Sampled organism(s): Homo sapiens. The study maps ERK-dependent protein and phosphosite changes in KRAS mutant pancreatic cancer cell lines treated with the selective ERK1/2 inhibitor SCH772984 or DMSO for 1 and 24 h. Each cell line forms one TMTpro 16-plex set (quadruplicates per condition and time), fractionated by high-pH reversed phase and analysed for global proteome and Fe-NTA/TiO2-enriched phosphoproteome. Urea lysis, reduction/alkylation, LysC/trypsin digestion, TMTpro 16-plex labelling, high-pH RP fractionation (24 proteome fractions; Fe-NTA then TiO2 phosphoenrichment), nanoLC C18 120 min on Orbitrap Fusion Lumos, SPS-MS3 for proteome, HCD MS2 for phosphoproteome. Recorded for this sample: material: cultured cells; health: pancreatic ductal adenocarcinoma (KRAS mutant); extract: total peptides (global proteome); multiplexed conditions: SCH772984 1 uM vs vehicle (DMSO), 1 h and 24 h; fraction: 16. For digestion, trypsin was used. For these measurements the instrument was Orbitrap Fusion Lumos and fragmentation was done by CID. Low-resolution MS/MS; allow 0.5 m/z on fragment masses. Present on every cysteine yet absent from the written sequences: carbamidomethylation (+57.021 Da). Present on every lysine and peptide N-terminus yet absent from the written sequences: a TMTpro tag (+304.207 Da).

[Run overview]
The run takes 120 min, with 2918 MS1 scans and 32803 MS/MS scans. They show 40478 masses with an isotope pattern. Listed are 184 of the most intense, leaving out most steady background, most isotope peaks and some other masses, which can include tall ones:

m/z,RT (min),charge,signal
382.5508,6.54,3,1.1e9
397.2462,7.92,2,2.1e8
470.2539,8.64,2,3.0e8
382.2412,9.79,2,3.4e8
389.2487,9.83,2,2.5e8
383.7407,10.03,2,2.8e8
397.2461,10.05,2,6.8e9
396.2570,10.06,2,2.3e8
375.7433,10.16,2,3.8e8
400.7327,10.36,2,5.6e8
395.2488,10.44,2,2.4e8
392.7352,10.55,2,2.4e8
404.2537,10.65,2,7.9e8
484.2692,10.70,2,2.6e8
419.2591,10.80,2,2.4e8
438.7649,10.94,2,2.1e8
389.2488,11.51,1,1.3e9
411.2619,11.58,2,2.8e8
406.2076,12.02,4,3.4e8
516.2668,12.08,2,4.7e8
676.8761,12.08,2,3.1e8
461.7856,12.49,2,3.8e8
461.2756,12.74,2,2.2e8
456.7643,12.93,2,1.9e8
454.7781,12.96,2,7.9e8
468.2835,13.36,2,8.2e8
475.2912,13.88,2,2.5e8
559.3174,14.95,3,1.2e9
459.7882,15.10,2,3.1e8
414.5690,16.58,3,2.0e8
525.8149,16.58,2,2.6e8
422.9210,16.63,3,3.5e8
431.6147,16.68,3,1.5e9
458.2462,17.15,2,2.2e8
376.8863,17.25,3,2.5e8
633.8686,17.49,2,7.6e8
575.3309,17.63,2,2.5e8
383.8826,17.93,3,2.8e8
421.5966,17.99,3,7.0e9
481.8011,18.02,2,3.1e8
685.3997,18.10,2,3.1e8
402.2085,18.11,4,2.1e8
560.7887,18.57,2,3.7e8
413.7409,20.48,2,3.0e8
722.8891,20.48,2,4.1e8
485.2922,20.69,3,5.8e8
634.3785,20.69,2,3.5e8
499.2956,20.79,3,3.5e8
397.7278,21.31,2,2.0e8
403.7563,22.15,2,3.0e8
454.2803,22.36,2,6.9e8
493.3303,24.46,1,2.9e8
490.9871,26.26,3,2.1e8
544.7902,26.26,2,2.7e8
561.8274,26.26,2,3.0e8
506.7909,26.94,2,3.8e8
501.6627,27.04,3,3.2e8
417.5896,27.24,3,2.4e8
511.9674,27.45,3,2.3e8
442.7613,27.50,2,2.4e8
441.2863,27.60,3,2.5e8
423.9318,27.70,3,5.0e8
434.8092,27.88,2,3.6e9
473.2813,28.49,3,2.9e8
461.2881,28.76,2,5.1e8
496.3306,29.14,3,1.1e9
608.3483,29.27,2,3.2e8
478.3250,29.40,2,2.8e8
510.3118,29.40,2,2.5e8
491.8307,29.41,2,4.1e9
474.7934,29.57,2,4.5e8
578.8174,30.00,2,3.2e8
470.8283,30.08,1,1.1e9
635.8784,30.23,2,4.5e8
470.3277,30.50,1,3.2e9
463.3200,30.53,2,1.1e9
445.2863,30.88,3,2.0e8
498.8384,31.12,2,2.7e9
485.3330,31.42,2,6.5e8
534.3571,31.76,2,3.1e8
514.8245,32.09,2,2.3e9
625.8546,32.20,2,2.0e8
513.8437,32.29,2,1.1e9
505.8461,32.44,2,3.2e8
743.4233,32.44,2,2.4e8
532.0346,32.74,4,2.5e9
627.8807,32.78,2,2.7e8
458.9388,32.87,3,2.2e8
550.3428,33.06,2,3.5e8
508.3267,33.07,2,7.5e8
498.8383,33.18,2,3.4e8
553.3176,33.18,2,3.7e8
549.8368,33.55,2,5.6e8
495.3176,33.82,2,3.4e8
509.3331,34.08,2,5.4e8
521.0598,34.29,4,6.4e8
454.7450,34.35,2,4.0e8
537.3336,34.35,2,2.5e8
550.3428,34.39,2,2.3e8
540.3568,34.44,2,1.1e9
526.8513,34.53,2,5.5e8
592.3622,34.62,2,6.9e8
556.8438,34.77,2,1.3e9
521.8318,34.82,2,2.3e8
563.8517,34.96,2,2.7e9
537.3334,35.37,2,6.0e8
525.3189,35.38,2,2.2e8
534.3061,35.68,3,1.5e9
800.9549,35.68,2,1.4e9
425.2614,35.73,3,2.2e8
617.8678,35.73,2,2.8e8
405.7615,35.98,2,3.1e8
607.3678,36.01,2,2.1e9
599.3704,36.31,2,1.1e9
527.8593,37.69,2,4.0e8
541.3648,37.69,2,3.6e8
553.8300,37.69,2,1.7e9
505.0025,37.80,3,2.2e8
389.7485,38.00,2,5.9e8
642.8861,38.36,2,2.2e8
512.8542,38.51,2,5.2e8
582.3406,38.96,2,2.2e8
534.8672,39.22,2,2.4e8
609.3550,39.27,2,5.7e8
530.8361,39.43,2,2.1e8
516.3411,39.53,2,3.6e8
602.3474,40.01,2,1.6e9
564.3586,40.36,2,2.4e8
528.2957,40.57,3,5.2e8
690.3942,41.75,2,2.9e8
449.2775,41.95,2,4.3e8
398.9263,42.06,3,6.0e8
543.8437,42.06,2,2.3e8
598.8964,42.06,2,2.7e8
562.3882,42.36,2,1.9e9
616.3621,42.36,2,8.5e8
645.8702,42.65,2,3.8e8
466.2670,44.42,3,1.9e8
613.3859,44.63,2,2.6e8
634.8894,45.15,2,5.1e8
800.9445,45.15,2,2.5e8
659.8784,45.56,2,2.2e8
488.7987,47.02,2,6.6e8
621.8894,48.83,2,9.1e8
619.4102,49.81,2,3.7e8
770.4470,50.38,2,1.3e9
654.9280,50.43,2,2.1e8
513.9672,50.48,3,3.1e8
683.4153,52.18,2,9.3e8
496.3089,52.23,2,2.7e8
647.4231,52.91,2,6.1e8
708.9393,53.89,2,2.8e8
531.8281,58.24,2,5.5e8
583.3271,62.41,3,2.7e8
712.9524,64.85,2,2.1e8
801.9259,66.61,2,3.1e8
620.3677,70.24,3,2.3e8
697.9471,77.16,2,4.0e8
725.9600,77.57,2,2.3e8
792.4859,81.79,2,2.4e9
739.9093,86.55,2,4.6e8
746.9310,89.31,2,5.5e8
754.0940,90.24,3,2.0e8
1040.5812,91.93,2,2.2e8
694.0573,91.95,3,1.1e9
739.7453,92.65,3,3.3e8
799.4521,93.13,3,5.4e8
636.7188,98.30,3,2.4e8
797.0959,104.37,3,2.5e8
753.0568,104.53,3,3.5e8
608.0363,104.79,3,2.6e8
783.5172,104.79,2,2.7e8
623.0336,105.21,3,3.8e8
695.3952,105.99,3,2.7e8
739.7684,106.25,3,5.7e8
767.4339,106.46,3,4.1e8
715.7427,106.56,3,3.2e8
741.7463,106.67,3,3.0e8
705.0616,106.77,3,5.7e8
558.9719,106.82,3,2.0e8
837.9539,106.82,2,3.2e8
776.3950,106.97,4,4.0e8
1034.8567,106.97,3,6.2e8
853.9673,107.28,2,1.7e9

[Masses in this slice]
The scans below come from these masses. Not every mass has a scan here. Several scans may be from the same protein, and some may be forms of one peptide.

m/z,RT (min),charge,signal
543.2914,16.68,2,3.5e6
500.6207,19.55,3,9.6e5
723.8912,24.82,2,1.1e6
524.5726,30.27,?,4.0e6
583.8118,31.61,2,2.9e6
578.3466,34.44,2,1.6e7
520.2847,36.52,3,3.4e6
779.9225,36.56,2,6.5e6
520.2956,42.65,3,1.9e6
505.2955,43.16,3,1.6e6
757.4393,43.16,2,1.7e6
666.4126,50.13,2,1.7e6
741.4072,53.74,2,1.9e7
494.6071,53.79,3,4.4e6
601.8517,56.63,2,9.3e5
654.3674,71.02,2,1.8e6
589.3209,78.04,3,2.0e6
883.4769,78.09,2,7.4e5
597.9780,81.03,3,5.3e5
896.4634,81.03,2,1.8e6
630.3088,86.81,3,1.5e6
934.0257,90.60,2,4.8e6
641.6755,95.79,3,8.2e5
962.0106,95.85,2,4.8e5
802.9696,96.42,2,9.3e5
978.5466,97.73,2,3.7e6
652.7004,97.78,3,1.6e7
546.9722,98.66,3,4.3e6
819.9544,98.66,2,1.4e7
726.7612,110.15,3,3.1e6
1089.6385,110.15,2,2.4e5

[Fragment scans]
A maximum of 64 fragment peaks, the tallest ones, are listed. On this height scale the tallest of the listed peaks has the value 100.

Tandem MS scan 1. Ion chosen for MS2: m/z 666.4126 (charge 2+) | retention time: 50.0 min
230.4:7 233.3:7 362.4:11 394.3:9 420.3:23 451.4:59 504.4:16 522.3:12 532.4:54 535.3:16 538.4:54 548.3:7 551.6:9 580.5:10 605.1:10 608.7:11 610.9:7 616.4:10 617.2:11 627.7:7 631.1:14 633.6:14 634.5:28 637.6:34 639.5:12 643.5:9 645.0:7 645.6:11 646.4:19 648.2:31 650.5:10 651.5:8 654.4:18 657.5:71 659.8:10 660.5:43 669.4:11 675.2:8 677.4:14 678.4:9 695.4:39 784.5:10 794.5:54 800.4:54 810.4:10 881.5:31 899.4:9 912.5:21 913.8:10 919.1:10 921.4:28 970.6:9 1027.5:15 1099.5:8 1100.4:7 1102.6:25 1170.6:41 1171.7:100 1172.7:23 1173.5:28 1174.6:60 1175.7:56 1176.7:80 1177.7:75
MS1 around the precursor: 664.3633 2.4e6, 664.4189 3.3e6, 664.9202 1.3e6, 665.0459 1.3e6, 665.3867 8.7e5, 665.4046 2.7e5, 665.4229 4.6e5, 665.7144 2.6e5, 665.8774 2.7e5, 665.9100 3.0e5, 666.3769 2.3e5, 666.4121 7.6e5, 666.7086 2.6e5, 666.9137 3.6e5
Fragment ions:
451.4 y(1)+ +K
538.4 y(2)+ +S
637.6 y(3)+ +V
800.4 y(4)+ +Y
970.6 y(6)+ +GI
362.4 b(1)+ +G
532.4 b(3)+ +GI
695.4 b(4)+ +Y
794.5 b(5)+ +V
881.5 b(6)+ +S
677.4 b(4)-H2O+
504.4 a(3)+
657.5 prec-H2O++
Candidates:
  GGIYVSK: 0.99

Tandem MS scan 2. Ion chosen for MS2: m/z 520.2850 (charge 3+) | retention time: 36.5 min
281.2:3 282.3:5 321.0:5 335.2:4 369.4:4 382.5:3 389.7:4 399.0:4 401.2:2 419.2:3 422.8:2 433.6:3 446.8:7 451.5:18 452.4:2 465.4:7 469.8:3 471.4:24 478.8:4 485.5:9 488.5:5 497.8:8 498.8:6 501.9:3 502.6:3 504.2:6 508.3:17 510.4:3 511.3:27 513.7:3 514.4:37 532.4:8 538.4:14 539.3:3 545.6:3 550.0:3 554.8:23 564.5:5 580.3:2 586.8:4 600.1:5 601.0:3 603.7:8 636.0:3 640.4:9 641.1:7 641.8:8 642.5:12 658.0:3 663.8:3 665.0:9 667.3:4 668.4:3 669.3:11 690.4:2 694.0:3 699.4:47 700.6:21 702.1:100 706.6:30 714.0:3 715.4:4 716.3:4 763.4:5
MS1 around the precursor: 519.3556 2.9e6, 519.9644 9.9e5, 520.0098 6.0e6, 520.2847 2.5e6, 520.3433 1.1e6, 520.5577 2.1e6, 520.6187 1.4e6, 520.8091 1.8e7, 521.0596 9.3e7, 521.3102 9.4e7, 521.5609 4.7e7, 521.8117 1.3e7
Fragment ions:
451.5 y(1)+ +K
538.4 y(2)+ +S
532.4 b(2)+ +NL
511.3 b(6)++
554.8 b(7)++ +S
452.4 y(1)+ iso1
539.3 y(2)+ iso1
Candidates:
  NLACEESK: 0.90

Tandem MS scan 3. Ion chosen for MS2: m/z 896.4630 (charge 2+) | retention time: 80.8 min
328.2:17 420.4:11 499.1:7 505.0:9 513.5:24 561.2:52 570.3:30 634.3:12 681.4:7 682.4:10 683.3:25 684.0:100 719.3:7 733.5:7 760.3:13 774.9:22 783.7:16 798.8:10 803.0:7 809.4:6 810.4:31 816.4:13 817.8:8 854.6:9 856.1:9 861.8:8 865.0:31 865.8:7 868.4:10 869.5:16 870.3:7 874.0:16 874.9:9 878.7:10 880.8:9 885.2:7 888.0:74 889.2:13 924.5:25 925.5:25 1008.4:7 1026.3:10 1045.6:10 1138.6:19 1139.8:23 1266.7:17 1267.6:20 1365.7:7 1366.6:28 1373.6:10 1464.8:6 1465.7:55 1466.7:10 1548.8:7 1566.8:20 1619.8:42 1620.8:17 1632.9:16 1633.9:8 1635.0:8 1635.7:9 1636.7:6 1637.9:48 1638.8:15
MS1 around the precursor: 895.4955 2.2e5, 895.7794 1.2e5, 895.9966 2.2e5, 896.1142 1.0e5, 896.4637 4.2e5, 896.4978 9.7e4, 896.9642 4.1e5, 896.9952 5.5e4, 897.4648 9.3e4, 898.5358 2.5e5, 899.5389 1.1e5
Fragment ions:
328.2 y(3)+ +TAH
868.4 y(8)+
420.4 b(1)+ +D
681.4 b(3)+ +NF
809.4 b(4)+ +Q
924.5 b(5)+ +D
1138.6 b(7)+ +TL
1266.7 b(8)+ +Q
1365.7 b(9)+ +V
1464.8 b(10)+ +V
1008.4 b(6)-NH3+
1548.8 b(11)-NH3+
1619.8 b(12)-NH3+
1620.8 b(12)-NH3+ iso1
Candidates:
  DNFQDTLQVVTAH: 0.99

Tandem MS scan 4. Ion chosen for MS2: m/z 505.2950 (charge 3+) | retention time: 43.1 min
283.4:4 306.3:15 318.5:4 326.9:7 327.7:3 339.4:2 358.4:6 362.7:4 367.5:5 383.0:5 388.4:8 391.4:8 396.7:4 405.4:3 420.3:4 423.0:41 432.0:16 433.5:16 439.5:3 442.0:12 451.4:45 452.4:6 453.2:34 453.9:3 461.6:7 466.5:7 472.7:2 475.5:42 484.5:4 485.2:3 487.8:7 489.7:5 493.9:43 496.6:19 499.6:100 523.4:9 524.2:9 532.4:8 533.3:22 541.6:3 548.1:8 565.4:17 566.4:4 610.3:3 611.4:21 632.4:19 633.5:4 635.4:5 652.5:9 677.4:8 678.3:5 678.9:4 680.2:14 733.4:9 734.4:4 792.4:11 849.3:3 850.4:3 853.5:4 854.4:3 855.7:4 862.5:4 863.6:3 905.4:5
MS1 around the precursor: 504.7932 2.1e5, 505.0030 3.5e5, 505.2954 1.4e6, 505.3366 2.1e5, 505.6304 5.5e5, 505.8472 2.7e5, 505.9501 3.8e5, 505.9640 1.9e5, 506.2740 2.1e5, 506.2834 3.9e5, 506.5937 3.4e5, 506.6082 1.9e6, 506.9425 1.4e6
Fragment ions:
451.4 y(1)+ +K
565.4 y(2)+ +N
652.5 y(3)+ +S
391.4 y(4)++ +E
442.0 y(5)++ +T
548.1 y(7)++ +IV
420.3 b(1)+ +D
533.3 b(2)+ +I
632.4 b(3)+ +V
733.4 b(4)+ +T
862.5 b(5)+ +E
432.0 b(5)++
475.5 b(6)++ +S
635.4 y(3)-NH3+
423.0 b(5)-H2O++
523.4 b(7)-H2O++
499.6 prec-H2O+++
452.4 y(1)+ iso1
566.4 y(2)+ iso1
633.5 b(3)+ iso1
734.4 b(4)+ iso1
863.6 b(5)+ iso1
Candidates:
  DIVTESNK: 0.99

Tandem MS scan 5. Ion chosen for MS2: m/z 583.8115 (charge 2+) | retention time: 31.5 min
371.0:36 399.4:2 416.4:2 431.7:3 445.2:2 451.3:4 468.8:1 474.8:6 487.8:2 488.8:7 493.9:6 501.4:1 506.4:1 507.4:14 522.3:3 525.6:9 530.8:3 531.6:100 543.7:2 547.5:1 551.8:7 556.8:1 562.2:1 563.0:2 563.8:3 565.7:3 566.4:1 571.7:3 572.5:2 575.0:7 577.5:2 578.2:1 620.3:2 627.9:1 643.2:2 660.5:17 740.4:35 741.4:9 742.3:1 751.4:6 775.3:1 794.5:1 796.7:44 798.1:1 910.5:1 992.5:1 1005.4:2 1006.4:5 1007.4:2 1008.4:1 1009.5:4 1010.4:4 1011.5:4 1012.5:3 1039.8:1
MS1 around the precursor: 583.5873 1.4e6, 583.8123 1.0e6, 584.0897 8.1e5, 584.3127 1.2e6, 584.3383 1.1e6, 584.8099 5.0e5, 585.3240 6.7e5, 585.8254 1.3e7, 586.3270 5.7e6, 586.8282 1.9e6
Fragment ions:
660.5 y(6)+
507.4 b(2)+ +SD
751.4 b(4)+ +IM
575.0 prec-H2O++
Candidates:
  SDIMPSGR: 0.90

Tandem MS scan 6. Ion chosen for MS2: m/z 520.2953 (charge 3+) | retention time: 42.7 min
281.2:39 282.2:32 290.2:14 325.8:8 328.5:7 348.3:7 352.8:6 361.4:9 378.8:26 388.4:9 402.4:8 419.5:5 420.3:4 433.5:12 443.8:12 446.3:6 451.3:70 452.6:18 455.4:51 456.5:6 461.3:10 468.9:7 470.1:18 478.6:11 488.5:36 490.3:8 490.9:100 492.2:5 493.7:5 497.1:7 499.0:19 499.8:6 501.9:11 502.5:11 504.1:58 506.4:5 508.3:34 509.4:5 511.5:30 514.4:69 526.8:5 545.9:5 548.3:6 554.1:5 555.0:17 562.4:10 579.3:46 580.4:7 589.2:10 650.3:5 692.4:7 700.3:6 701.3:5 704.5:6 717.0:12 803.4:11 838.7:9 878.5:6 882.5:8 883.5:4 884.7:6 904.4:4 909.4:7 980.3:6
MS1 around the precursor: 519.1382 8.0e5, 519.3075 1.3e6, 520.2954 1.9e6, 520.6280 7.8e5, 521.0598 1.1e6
Fragment ions:
451.3 y(1)+ +K
579.3 y(2)+ +Q
290.2 y(2)++
650.3 y(3)+ +A
361.4 y(4)++ +A
909.4 b(5)+
455.4 b(5)++
490.9 b(6)++ +A
692.4 b(3)-NH3+
562.4 b(2)+ or y(2)-NH3+
514.4 prec-H2O+++
580.4 y(2)+ iso1
Candidates:
  EQFEAAQK: 0.98

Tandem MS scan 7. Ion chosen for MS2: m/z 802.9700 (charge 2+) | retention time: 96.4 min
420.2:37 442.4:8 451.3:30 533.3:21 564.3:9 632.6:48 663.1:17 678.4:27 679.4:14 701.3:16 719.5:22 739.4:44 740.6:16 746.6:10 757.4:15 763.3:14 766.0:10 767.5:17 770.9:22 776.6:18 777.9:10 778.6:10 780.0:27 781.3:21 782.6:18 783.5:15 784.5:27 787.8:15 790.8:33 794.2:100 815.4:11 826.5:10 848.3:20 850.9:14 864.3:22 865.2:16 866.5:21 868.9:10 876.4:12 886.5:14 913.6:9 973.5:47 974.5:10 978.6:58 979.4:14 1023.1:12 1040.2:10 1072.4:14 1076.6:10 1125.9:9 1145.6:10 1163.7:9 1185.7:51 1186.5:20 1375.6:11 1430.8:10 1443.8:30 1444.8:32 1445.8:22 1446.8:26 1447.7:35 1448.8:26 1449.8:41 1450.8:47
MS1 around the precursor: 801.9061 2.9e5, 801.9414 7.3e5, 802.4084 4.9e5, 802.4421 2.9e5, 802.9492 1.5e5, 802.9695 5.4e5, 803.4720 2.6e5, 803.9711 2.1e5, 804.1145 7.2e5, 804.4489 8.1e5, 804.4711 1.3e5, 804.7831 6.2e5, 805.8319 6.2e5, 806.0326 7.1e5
Fragment ions:
442.4 y(4)+
739.4 y(7)+ +PLS
886.5 y(8)+ +F
973.5 y(9)+ +S
1072.4 y(10)+ +V
1185.7 y(11)+ +L
420.2 b(1)+ +D
533.3 b(2)+ +L
632.6 b(3)+ +V
719.5 b(4)+ +S
866.5 b(5)+ +F
1076.6 b(7)+ +PL
1163.7 b(8)+ +S
1430.8 b(11)+ +PAV
1145.6 b(8)-H2O+
794.2 prec-H2O++
740.6 y(7)+ iso1
974.5 y(9)+ iso1
1186.5 y(11)+ iso1
Candidates:
  DLVSFPLSPAVR: 0.99

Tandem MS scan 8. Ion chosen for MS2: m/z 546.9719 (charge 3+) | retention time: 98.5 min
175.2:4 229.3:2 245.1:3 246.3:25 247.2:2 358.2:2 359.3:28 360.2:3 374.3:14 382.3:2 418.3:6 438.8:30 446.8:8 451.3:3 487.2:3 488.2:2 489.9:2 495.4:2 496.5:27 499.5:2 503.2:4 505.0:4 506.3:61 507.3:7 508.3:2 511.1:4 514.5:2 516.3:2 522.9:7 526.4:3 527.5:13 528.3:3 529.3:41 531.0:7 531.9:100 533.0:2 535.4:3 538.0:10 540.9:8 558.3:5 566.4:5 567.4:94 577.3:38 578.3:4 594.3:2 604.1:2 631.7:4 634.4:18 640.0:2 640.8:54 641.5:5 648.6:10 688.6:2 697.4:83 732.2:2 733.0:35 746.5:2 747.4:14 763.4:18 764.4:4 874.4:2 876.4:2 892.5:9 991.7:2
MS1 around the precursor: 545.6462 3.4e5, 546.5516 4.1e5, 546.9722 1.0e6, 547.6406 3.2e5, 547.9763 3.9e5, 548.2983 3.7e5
Fragment ions:
175.2 y(1)+ +R
246.3 y(2)+ +A
359.3 y(3)+ +L
506.3 y(4)+ +F
577.3 y(5)+ +A
648.6 y(6)+ +A
763.4 y(7)+ +D
892.5 y(8)+ +E
446.8 y(8)++
503.2 y(9)++ +I
418.3 b(1)+ +I
634.4 b(3)+ +SE
747.4 b(4)+ +I
876.4 b(5)+ +E
438.8 b(5)++
496.5 b(6)++ +D
531.9 b(7)++ +A
567.4 b(8)++ +A
640.8 b(9)++ +F
697.4 b(10)++ +L
733.0 b(11)++ +A
522.9 b(7)-H2O++
558.3 b(8)-H2O++
540.9 prec-H2O+++
360.2 y(3)+ iso1
507.3 y(4)+ iso1
578.3 y(5)+ iso1
764.4 y(7)+ iso1
Candidates:
  ISEIEDAAFLAR: 0.99

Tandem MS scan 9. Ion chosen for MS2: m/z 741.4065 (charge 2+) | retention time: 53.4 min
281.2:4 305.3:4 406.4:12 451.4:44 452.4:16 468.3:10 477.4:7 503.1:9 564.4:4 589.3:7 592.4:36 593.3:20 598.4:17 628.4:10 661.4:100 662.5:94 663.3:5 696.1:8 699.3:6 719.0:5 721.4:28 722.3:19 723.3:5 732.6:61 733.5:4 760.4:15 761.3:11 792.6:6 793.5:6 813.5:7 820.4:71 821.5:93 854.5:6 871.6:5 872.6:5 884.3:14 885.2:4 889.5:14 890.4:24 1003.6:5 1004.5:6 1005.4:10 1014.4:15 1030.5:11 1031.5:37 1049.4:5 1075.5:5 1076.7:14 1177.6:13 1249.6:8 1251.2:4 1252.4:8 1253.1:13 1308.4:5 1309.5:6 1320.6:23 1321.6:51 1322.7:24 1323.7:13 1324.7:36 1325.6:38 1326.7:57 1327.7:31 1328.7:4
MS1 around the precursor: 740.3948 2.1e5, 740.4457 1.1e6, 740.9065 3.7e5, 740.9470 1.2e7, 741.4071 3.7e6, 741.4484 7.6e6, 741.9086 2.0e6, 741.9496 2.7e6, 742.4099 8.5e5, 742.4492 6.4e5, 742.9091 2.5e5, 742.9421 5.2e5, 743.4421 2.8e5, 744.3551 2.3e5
Fragment ions:
451.4 y(1)+ +K
598.4 y(2)+ +F
854.5 y(5)+ +ANA
468.3 b(1)+ +Y
628.4 b(2)+ +C
699.3 b(3)+ +A
813.5 b(4)+ +N
884.3 b(5)+ +A
1031.5 b(6)+ +F
1003.6 a(6)+
1014.4 y(6)+ or b(6)-NH3+
732.6 prec-H2O++
452.4 y(1)+ iso1
885.2 b(5)+ iso1
Candidates:
  YCANAFK: 0.90

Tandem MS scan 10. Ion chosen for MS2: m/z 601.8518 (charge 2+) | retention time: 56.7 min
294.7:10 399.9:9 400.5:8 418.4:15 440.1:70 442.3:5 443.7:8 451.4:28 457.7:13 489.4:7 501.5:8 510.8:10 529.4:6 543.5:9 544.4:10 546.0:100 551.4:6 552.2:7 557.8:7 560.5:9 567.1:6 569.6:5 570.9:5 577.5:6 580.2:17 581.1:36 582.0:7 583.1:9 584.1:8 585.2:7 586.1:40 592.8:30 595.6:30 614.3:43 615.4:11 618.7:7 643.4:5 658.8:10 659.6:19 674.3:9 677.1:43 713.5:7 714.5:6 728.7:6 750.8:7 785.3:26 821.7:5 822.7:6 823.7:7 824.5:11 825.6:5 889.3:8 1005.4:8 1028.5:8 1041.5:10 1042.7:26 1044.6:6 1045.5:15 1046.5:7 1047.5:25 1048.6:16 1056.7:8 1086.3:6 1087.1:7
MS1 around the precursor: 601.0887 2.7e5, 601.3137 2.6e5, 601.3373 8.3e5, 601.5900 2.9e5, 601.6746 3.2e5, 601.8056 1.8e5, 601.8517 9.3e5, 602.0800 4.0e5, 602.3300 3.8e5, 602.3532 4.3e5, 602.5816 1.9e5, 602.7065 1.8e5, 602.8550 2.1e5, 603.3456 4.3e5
Fragment ions:
529.4 y(4)+
586.1 y(5)+ +G
643.4 y(6)+ +G
785.3 y(8)+ +AA
418.4 b(1)+ +L
489.4 b(2)+ +A
560.5 b(3)+ +A
674.3 b(5)+ +GG
1028.5 b(8)+ +PWA
592.8 prec-H2O++
Candidates:
  LAAGGPWAR: 0.90

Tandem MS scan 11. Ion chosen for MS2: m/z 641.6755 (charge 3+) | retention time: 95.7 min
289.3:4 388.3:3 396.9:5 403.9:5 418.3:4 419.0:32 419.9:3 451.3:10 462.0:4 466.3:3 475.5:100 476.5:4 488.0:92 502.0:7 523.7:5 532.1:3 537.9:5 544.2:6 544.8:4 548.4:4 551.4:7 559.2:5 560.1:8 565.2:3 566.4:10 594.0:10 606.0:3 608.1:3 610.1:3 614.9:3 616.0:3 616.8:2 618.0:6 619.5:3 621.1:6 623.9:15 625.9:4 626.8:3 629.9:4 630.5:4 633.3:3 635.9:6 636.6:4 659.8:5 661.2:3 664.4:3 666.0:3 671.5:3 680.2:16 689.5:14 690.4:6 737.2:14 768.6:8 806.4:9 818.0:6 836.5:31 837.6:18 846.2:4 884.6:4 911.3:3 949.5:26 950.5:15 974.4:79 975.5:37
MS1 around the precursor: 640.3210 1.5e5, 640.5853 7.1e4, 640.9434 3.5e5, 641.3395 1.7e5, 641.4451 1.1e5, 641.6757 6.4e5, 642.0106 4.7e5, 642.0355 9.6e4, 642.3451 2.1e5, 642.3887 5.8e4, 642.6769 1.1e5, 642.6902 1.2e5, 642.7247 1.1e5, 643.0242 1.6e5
Fragment ions:
806.4 y(7)+
974.4 y(9)+ +PA
488.0 y(9)++
689.5 b(4)+
836.5 b(5)+ +F
419.0 b(5)++
949.5 b(6)+ +I
475.5 b(6)++
690.4 b(4)+ iso1
837.6 b(5)+ iso1
950.5 b(6)+ iso1
975.5 y(9)+ iso1
Candidates:
  DLGVFIPAPM[+15.9949]AQGMR: 0.70
  DLGVFIPAPMAQGM[+15.9949]R: 0.20

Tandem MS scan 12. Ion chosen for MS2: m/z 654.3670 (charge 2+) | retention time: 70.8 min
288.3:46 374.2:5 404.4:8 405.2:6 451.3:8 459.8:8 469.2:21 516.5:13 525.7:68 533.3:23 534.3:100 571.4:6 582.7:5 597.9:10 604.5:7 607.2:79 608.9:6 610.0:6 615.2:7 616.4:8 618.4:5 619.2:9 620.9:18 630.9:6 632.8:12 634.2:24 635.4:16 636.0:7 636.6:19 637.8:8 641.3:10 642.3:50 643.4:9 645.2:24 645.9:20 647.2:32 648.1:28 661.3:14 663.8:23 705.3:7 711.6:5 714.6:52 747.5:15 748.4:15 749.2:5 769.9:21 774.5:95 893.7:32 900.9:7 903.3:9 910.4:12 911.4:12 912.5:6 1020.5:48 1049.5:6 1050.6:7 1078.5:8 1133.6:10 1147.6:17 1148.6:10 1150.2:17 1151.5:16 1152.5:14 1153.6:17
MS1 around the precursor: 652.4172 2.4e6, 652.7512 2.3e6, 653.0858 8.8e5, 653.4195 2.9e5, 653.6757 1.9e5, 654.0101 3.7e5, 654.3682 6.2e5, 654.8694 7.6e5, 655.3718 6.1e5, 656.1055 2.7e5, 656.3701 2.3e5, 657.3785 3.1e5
Fragment ions: none
Candidates: no peptide assigned

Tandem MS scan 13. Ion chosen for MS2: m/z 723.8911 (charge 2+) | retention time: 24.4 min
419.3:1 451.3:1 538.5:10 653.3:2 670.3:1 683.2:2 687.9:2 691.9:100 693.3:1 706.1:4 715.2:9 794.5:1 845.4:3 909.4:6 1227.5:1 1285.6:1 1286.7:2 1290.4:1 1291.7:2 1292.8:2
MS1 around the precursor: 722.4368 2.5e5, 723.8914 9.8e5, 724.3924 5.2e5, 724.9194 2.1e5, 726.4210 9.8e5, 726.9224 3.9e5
Fragment ions:
451.3 y(1)+ +K
538.5 y(2)+ +S
653.3 y(3)+ +D
794.5 b(4)+
909.4 b(5)+ +D
715.2 prec-H2O++
Candidates:
  NM[+15.9949]VEDSK: 0.90

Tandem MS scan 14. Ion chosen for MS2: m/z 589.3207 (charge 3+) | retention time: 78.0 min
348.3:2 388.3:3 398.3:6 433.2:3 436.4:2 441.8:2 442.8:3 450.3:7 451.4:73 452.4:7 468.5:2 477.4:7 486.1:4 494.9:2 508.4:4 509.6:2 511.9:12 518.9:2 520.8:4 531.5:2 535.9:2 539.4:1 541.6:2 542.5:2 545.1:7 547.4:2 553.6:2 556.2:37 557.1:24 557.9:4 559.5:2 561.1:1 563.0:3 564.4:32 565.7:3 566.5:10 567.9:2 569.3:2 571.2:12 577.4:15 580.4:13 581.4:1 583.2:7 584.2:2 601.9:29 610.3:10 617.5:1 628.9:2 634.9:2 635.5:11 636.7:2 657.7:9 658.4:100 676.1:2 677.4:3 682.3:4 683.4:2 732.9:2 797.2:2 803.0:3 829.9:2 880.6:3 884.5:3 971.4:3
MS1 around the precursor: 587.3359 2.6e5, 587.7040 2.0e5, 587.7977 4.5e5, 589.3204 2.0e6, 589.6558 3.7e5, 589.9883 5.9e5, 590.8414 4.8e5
Fragment ions:
451.4 y(1)+ +K
564.4 y(2)+ +L
635.5 y(3)+ +A
398.3 y(4)++ +C
682.3 b(3)+ +MFV
884.5 b(5)+ +DS
442.8 b(5)++
971.4 b(6)+ +S
566.5 b(7)++ +C
601.9 b(8)++ +A
658.4 b(9)++ +L
547.4 y(2)-NH3+
452.4 y(1)+ iso1
636.7 y(3)+ iso1
683.4 b(3)+ iso1
Candidates:
  MFVDSSCALK: 0.99

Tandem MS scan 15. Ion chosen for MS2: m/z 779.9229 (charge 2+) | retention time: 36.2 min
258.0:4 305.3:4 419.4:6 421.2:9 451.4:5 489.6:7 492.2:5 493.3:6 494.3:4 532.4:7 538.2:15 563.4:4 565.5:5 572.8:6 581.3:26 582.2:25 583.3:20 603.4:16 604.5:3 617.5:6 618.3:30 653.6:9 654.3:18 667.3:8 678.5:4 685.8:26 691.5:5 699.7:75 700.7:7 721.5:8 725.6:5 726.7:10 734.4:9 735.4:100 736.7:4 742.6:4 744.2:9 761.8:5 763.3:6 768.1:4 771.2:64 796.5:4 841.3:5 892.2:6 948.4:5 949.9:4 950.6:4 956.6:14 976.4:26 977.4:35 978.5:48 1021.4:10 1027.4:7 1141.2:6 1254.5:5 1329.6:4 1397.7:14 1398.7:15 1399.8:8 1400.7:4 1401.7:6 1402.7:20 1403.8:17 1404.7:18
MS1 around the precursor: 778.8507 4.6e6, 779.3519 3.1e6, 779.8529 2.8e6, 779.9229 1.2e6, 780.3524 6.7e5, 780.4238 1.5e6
The same neutral mass as scan 2, in a different charge state and at about the same time. Recurring here: scan 2's b(2)+, y(1)+ and y(2)+.
Fragment ions:
451.4 y(1)+ +K
538.2 y(2)+ +S
667.3 y(3)+ +E
796.5 y(4)+ +E
956.6 y(5)+ +C
1027.4 y(6)+ +A
419.4 b(1)+ +N
532.4 b(2)+ +L
603.4 b(3)+ +A
763.3 b(4)+ +C
1021.4 b(6)+ +EE
735.4 a(4)+
771.2 prec-H2O++
604.5 b(3)+ iso1
Candidates:
  NLACEESK: 0.90

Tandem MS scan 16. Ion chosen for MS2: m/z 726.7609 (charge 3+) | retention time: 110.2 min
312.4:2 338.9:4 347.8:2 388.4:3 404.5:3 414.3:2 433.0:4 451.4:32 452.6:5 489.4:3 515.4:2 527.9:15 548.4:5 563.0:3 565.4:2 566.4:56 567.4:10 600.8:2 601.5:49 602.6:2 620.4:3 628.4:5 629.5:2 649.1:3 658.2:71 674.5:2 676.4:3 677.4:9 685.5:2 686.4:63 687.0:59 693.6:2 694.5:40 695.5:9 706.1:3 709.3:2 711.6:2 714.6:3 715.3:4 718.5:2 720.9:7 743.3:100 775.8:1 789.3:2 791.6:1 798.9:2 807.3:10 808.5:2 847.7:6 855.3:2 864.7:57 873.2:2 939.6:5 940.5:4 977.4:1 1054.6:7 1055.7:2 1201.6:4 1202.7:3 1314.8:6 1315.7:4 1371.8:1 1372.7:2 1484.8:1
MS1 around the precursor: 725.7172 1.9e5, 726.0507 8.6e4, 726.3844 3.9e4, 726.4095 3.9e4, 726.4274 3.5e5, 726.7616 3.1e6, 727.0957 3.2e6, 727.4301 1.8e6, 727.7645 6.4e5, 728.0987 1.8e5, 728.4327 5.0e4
Fragment ions:
451.4 y(1)+ +K
566.4 y(2)+ +D
694.5 y(3)+ +Q
347.8 y(3)++
489.4 y(6)++ +LGL
563.0 y(7)++ +F
620.4 y(8)++ +D
718.5 y(10)++ +PV
515.4 b(2)+ +PI
628.4 b(3)+ +L
939.6 b(6)+ +DPV
1054.6 b(7)+ +D
527.9 b(7)++
1201.6 b(8)+ +F
601.5 b(8)++
1314.8 b(9)+ +L
658.2 b(9)++
1371.8 b(10)+ +G
686.4 b(10)++
1484.8 b(11)+ +L
743.3 b(11)++
807.3 b(12)++ +Q
864.7 b(13)++ +D
548.4 y(2)-H2O+
676.4 y(3)-H2O+
677.4 y(3)-NH3+ or b(10)-H2O++
452.6 y(1)+ iso1
567.4 y(2)+ iso1
629.5 b(3)+ iso1
695.5 y(3)+ iso1
940.5 b(6)+ iso1
1055.7 b(7)+ iso1
1202.7 b(8)+ iso1
1315.7 b(9)+ iso1
Candidates:
  PILDPVDFLGLQDK: 0.99

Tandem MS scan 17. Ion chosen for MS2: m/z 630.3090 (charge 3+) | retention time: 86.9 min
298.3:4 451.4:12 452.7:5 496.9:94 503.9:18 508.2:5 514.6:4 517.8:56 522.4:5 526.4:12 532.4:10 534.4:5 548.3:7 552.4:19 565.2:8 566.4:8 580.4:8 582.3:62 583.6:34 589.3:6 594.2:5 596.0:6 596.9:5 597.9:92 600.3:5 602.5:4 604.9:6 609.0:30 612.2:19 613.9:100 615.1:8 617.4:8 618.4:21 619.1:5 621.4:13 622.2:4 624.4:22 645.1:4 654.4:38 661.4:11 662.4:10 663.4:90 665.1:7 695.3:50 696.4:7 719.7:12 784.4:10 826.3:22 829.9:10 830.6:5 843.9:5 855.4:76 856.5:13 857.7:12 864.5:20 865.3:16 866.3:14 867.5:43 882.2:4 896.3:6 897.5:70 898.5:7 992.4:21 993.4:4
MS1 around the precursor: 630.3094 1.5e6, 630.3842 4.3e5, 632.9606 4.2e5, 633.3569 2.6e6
Fragment ions:
582.3 y(4)+
695.3 y(5)+ +L
855.4 y(6)+ +C
992.4 y(7)+ +H
496.9 y(7)++
532.4 y(8)++ +A
613.9 y(9)++ +Y
548.3 b(2)+ +GW
663.4 b(3)+ +D
826.3 b(4)+ +Y
897.5 b(5)+ +A
517.8 b(6)++ +H
597.9 b(7)++ +C
654.4 b(8)++ +L
784.4 b(10)++ +PY
857.7 b(11)++ +F
565.2 y(4)-NH3+
624.4 prec-H2O+++
696.4 y(5)+ iso1
856.5 y(6)+ iso1
898.5 b(5)+ iso1
993.4 y(7)+ iso1
Candidates:
  GWDYAHCLPYFR: 0.99

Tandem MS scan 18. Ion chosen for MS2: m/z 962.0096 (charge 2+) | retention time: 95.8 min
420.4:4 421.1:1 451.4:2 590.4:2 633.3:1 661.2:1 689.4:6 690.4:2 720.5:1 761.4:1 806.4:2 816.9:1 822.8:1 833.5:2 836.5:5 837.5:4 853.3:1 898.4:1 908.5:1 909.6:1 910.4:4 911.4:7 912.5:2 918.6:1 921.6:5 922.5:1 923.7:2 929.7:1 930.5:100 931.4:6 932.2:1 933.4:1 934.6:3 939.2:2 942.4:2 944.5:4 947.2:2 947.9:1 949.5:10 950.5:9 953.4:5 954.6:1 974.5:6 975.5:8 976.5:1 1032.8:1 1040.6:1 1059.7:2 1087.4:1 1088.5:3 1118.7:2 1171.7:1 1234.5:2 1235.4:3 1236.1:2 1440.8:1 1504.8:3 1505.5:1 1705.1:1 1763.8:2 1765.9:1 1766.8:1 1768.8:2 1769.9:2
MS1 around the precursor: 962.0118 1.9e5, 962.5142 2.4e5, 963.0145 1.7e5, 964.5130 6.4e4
Fragment ions:
806.4 y(7)+
974.5 y(9)+ +PA
1234.5 y(11)+ +FI
420.4 b(1)+ +D
689.4 b(4)+ +LGV
836.5 b(5)+ +F
949.5 b(6)+ +I
921.6 a(6)+
690.4 b(4)+ iso1
Candidates:
  DLGVFIPAPM[+15.9949]AQGMR: 0.60
  DLGVFIPAPMAQGM[+15.9949]R: 0.25

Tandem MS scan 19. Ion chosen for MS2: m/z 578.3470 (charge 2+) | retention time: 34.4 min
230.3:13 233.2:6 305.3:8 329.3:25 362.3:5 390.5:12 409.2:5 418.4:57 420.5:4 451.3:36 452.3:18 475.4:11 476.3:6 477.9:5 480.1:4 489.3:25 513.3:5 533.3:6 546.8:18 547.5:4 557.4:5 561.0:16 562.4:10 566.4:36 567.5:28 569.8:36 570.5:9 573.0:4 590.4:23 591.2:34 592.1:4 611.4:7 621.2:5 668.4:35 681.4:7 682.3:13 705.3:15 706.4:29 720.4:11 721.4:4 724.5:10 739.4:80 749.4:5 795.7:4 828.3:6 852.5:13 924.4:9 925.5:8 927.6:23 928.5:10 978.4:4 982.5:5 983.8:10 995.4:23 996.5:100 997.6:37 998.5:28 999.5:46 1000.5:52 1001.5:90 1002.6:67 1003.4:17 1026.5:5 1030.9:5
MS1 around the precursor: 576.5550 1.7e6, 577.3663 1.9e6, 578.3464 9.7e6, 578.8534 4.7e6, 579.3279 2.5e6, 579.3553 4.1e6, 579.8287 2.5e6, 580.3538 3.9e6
Fragment ions: none
Candidates: unassigned

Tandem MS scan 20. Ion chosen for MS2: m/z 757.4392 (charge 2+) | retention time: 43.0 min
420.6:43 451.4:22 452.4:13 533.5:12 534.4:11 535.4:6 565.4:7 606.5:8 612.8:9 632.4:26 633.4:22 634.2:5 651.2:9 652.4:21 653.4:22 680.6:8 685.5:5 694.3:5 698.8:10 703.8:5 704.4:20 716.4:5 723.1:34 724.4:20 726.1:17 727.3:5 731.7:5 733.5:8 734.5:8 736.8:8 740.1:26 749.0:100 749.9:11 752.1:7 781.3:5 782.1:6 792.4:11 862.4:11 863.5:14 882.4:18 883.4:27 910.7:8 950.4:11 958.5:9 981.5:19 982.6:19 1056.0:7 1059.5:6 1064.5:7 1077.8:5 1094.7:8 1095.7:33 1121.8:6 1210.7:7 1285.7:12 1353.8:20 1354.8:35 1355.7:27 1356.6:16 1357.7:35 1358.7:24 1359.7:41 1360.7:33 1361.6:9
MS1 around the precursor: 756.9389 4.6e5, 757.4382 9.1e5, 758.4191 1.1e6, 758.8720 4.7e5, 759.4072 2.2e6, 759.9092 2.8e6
Same neutral mass as scan 4, in a different charge state and at about the same time. Shared peaks include that scan's b(1)+, b(2)+, b(3)+, b(4)+, b(5)+, y(1)+, y(2)+ and y(3)+.
Fragment ions:
451.4 y(1)+ +K
565.4 y(2)+ +N
652.4 y(3)+ +S
781.3 y(4)+ +E
882.4 y(5)+ +T
981.5 y(6)+ +V
1094.7 y(7)+ +I
420.6 b(1)+ +D
533.5 b(2)+ +I
632.4 b(3)+ +V
733.5 b(4)+ +T
862.4 b(5)+ +E
1077.8 y(7)-NH3+
Candidates:
  DIVTESNK: 0.99

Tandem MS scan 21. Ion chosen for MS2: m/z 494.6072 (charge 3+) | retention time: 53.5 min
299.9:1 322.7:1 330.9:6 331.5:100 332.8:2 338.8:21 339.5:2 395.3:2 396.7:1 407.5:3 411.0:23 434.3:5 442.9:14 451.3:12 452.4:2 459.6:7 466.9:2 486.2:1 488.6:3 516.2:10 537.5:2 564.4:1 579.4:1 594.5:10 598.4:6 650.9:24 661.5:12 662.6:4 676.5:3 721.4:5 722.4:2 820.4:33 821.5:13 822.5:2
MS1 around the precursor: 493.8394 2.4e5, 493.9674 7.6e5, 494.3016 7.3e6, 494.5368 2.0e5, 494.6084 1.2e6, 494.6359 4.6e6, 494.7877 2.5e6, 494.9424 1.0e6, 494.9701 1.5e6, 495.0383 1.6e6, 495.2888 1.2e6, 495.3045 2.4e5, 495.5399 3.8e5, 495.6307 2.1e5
Fragment ions:
451.3 y(1)+ +K
598.4 y(2)+ +F
407.5 b(4)++
442.9 b(5)++ +A
516.2 b(6)++ +F
488.6 prec-H2O+++
452.4 y(1)+ iso1
Candidates:
  YCANAFK: 0.85

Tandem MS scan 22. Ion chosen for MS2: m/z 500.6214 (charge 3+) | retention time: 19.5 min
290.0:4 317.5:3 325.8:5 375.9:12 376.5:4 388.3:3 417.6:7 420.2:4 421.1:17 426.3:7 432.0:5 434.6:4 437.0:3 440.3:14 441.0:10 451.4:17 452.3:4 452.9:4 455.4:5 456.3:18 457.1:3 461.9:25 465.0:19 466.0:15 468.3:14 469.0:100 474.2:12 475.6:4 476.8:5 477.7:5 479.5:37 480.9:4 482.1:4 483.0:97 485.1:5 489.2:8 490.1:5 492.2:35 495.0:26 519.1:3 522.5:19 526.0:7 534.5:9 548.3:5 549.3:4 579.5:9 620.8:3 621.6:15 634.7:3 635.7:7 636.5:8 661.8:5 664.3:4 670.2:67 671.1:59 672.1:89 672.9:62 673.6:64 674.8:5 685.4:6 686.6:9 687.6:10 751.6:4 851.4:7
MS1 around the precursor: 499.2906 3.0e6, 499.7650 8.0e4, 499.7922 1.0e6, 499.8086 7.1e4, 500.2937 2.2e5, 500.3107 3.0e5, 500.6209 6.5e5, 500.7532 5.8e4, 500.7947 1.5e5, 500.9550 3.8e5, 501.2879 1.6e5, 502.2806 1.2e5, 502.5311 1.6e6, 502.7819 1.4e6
Fragment ions:
451.4 y(1)+ +K
522.5 y(2)+ +A
621.6 y(3)+ +V
375.9 y(4)++ or b(3)++
440.3 b(4)++ or y(5)++
495.0 prec-H2O+++
452.3 y(1)+ iso1
Candidates:
  RCEEVAK: 0.90

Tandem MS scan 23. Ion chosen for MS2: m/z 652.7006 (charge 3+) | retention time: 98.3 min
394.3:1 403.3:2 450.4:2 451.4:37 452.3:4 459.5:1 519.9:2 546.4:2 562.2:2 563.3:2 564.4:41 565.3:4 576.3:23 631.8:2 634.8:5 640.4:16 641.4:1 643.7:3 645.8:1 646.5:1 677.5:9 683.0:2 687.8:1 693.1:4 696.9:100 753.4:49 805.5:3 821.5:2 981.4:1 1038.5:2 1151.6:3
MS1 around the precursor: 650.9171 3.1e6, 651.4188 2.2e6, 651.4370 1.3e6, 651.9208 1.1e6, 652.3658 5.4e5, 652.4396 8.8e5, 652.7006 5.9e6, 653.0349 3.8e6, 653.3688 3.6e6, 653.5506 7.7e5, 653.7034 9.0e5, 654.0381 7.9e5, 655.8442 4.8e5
Fragment ions:
451.4 y(1)+ +K
564.4 y(2)+ +L
677.5 y(3)+ +I
805.5 y(4)+ +Q
403.3 y(4)++
821.5 b(4)+
981.4 b(5)+ +C
1038.5 b(6)+ +G
519.9 b(6)++
1151.6 b(7)+ +L
576.3 b(7)++
640.4 b(8)++ +Q
696.9 b(9)++ +I
753.4 b(10)++ +L
452.3 y(1)+ iso1
565.3 y(2)+ iso1
Candidates:
  NTWDCGLQILK: 0.99

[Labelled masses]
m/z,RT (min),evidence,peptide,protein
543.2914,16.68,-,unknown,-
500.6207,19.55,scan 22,RCEEVAK,DLG5
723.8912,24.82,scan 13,NM[+15.9949]VEDSK,SMC2
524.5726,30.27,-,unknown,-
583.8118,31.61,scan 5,SDIMPSGR,PUM2 (or a close relative)
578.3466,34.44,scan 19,unknown,-
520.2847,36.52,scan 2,NLACEESK,SMC2
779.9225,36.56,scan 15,NLACEESK,SMC2
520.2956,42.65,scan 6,EQFEAAQK,DLG5
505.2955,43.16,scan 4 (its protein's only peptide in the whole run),DIVTESNK,VAC14 (rests on one peptide)
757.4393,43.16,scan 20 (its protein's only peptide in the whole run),DIVTESNK,VAC14 (rests on one peptide)
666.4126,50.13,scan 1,GGIYVSK,DLG5
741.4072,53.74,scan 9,YCANAFK,ABCE1
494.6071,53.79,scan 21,YCANAFK,ABCE1
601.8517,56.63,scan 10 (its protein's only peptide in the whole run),LAAGGPWAR,DLL3 (rests on one peptide)
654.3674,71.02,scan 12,unknown,-
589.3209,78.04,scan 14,MFVDSSCALK,ERLIN1
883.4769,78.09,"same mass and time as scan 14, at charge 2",MFVDSSCALK,ERLIN1
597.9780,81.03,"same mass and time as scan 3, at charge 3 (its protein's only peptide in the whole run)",DNFQDTLQVVTAH,ECE1 (rests on one peptide)
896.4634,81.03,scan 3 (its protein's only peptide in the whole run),DNFQDTLQVVTAH,ECE1 (rests on one peptide)
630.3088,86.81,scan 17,GWDYAHCLPYFR,CHDH
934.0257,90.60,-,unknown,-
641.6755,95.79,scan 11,DLGVFIPAPM[+15.9949]AQGMR (site uncertain),EIF4G2
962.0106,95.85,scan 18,DLGVFIPAPM[+15.9949]AQGMR (site uncertain),EIF4G2
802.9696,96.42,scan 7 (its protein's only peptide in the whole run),DLVSFPLSPAVR,RAD51C (rests on one peptide)
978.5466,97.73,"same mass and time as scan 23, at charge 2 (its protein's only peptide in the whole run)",NTWDCGLQILK,SLC25A1 (rests on one peptide)
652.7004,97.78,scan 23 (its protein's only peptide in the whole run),NTWDCGLQILK,SLC25A1 (rests on one peptide)
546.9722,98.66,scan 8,ISEIEDAAFLAR,ERLIN1 (or a close relative)
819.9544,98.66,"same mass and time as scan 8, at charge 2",ISEIEDAAFLAR,ERLIN1 (or a close relative)
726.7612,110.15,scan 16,PILDPVDFLGLQDK,FDXR
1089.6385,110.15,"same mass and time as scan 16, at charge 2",PILDPVDFLGLQDK,FDXR

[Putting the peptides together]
- Scans 1, 6 and 22: 3 peptides of Disks large homolog 5 (DLG5, Q8TDM6). These scans cover residues 215-221, 1370-1376 and 1868-1875 of its 1919 residues.
- Scans 2, 13 and 15: 2 peptides of Structural maintenance of chromosomes protein 2 (SMC2, O95347). These scans cover residues 323-330 and 337-343 of its 1197 residues.
- Scans 8 and 14: 2 peptides of Erlin-1 (ERLIN1, O75477). These scans cover residues 244-255 and 306-315 of its 348 residues. 1 of the peptides could also come from a close relative.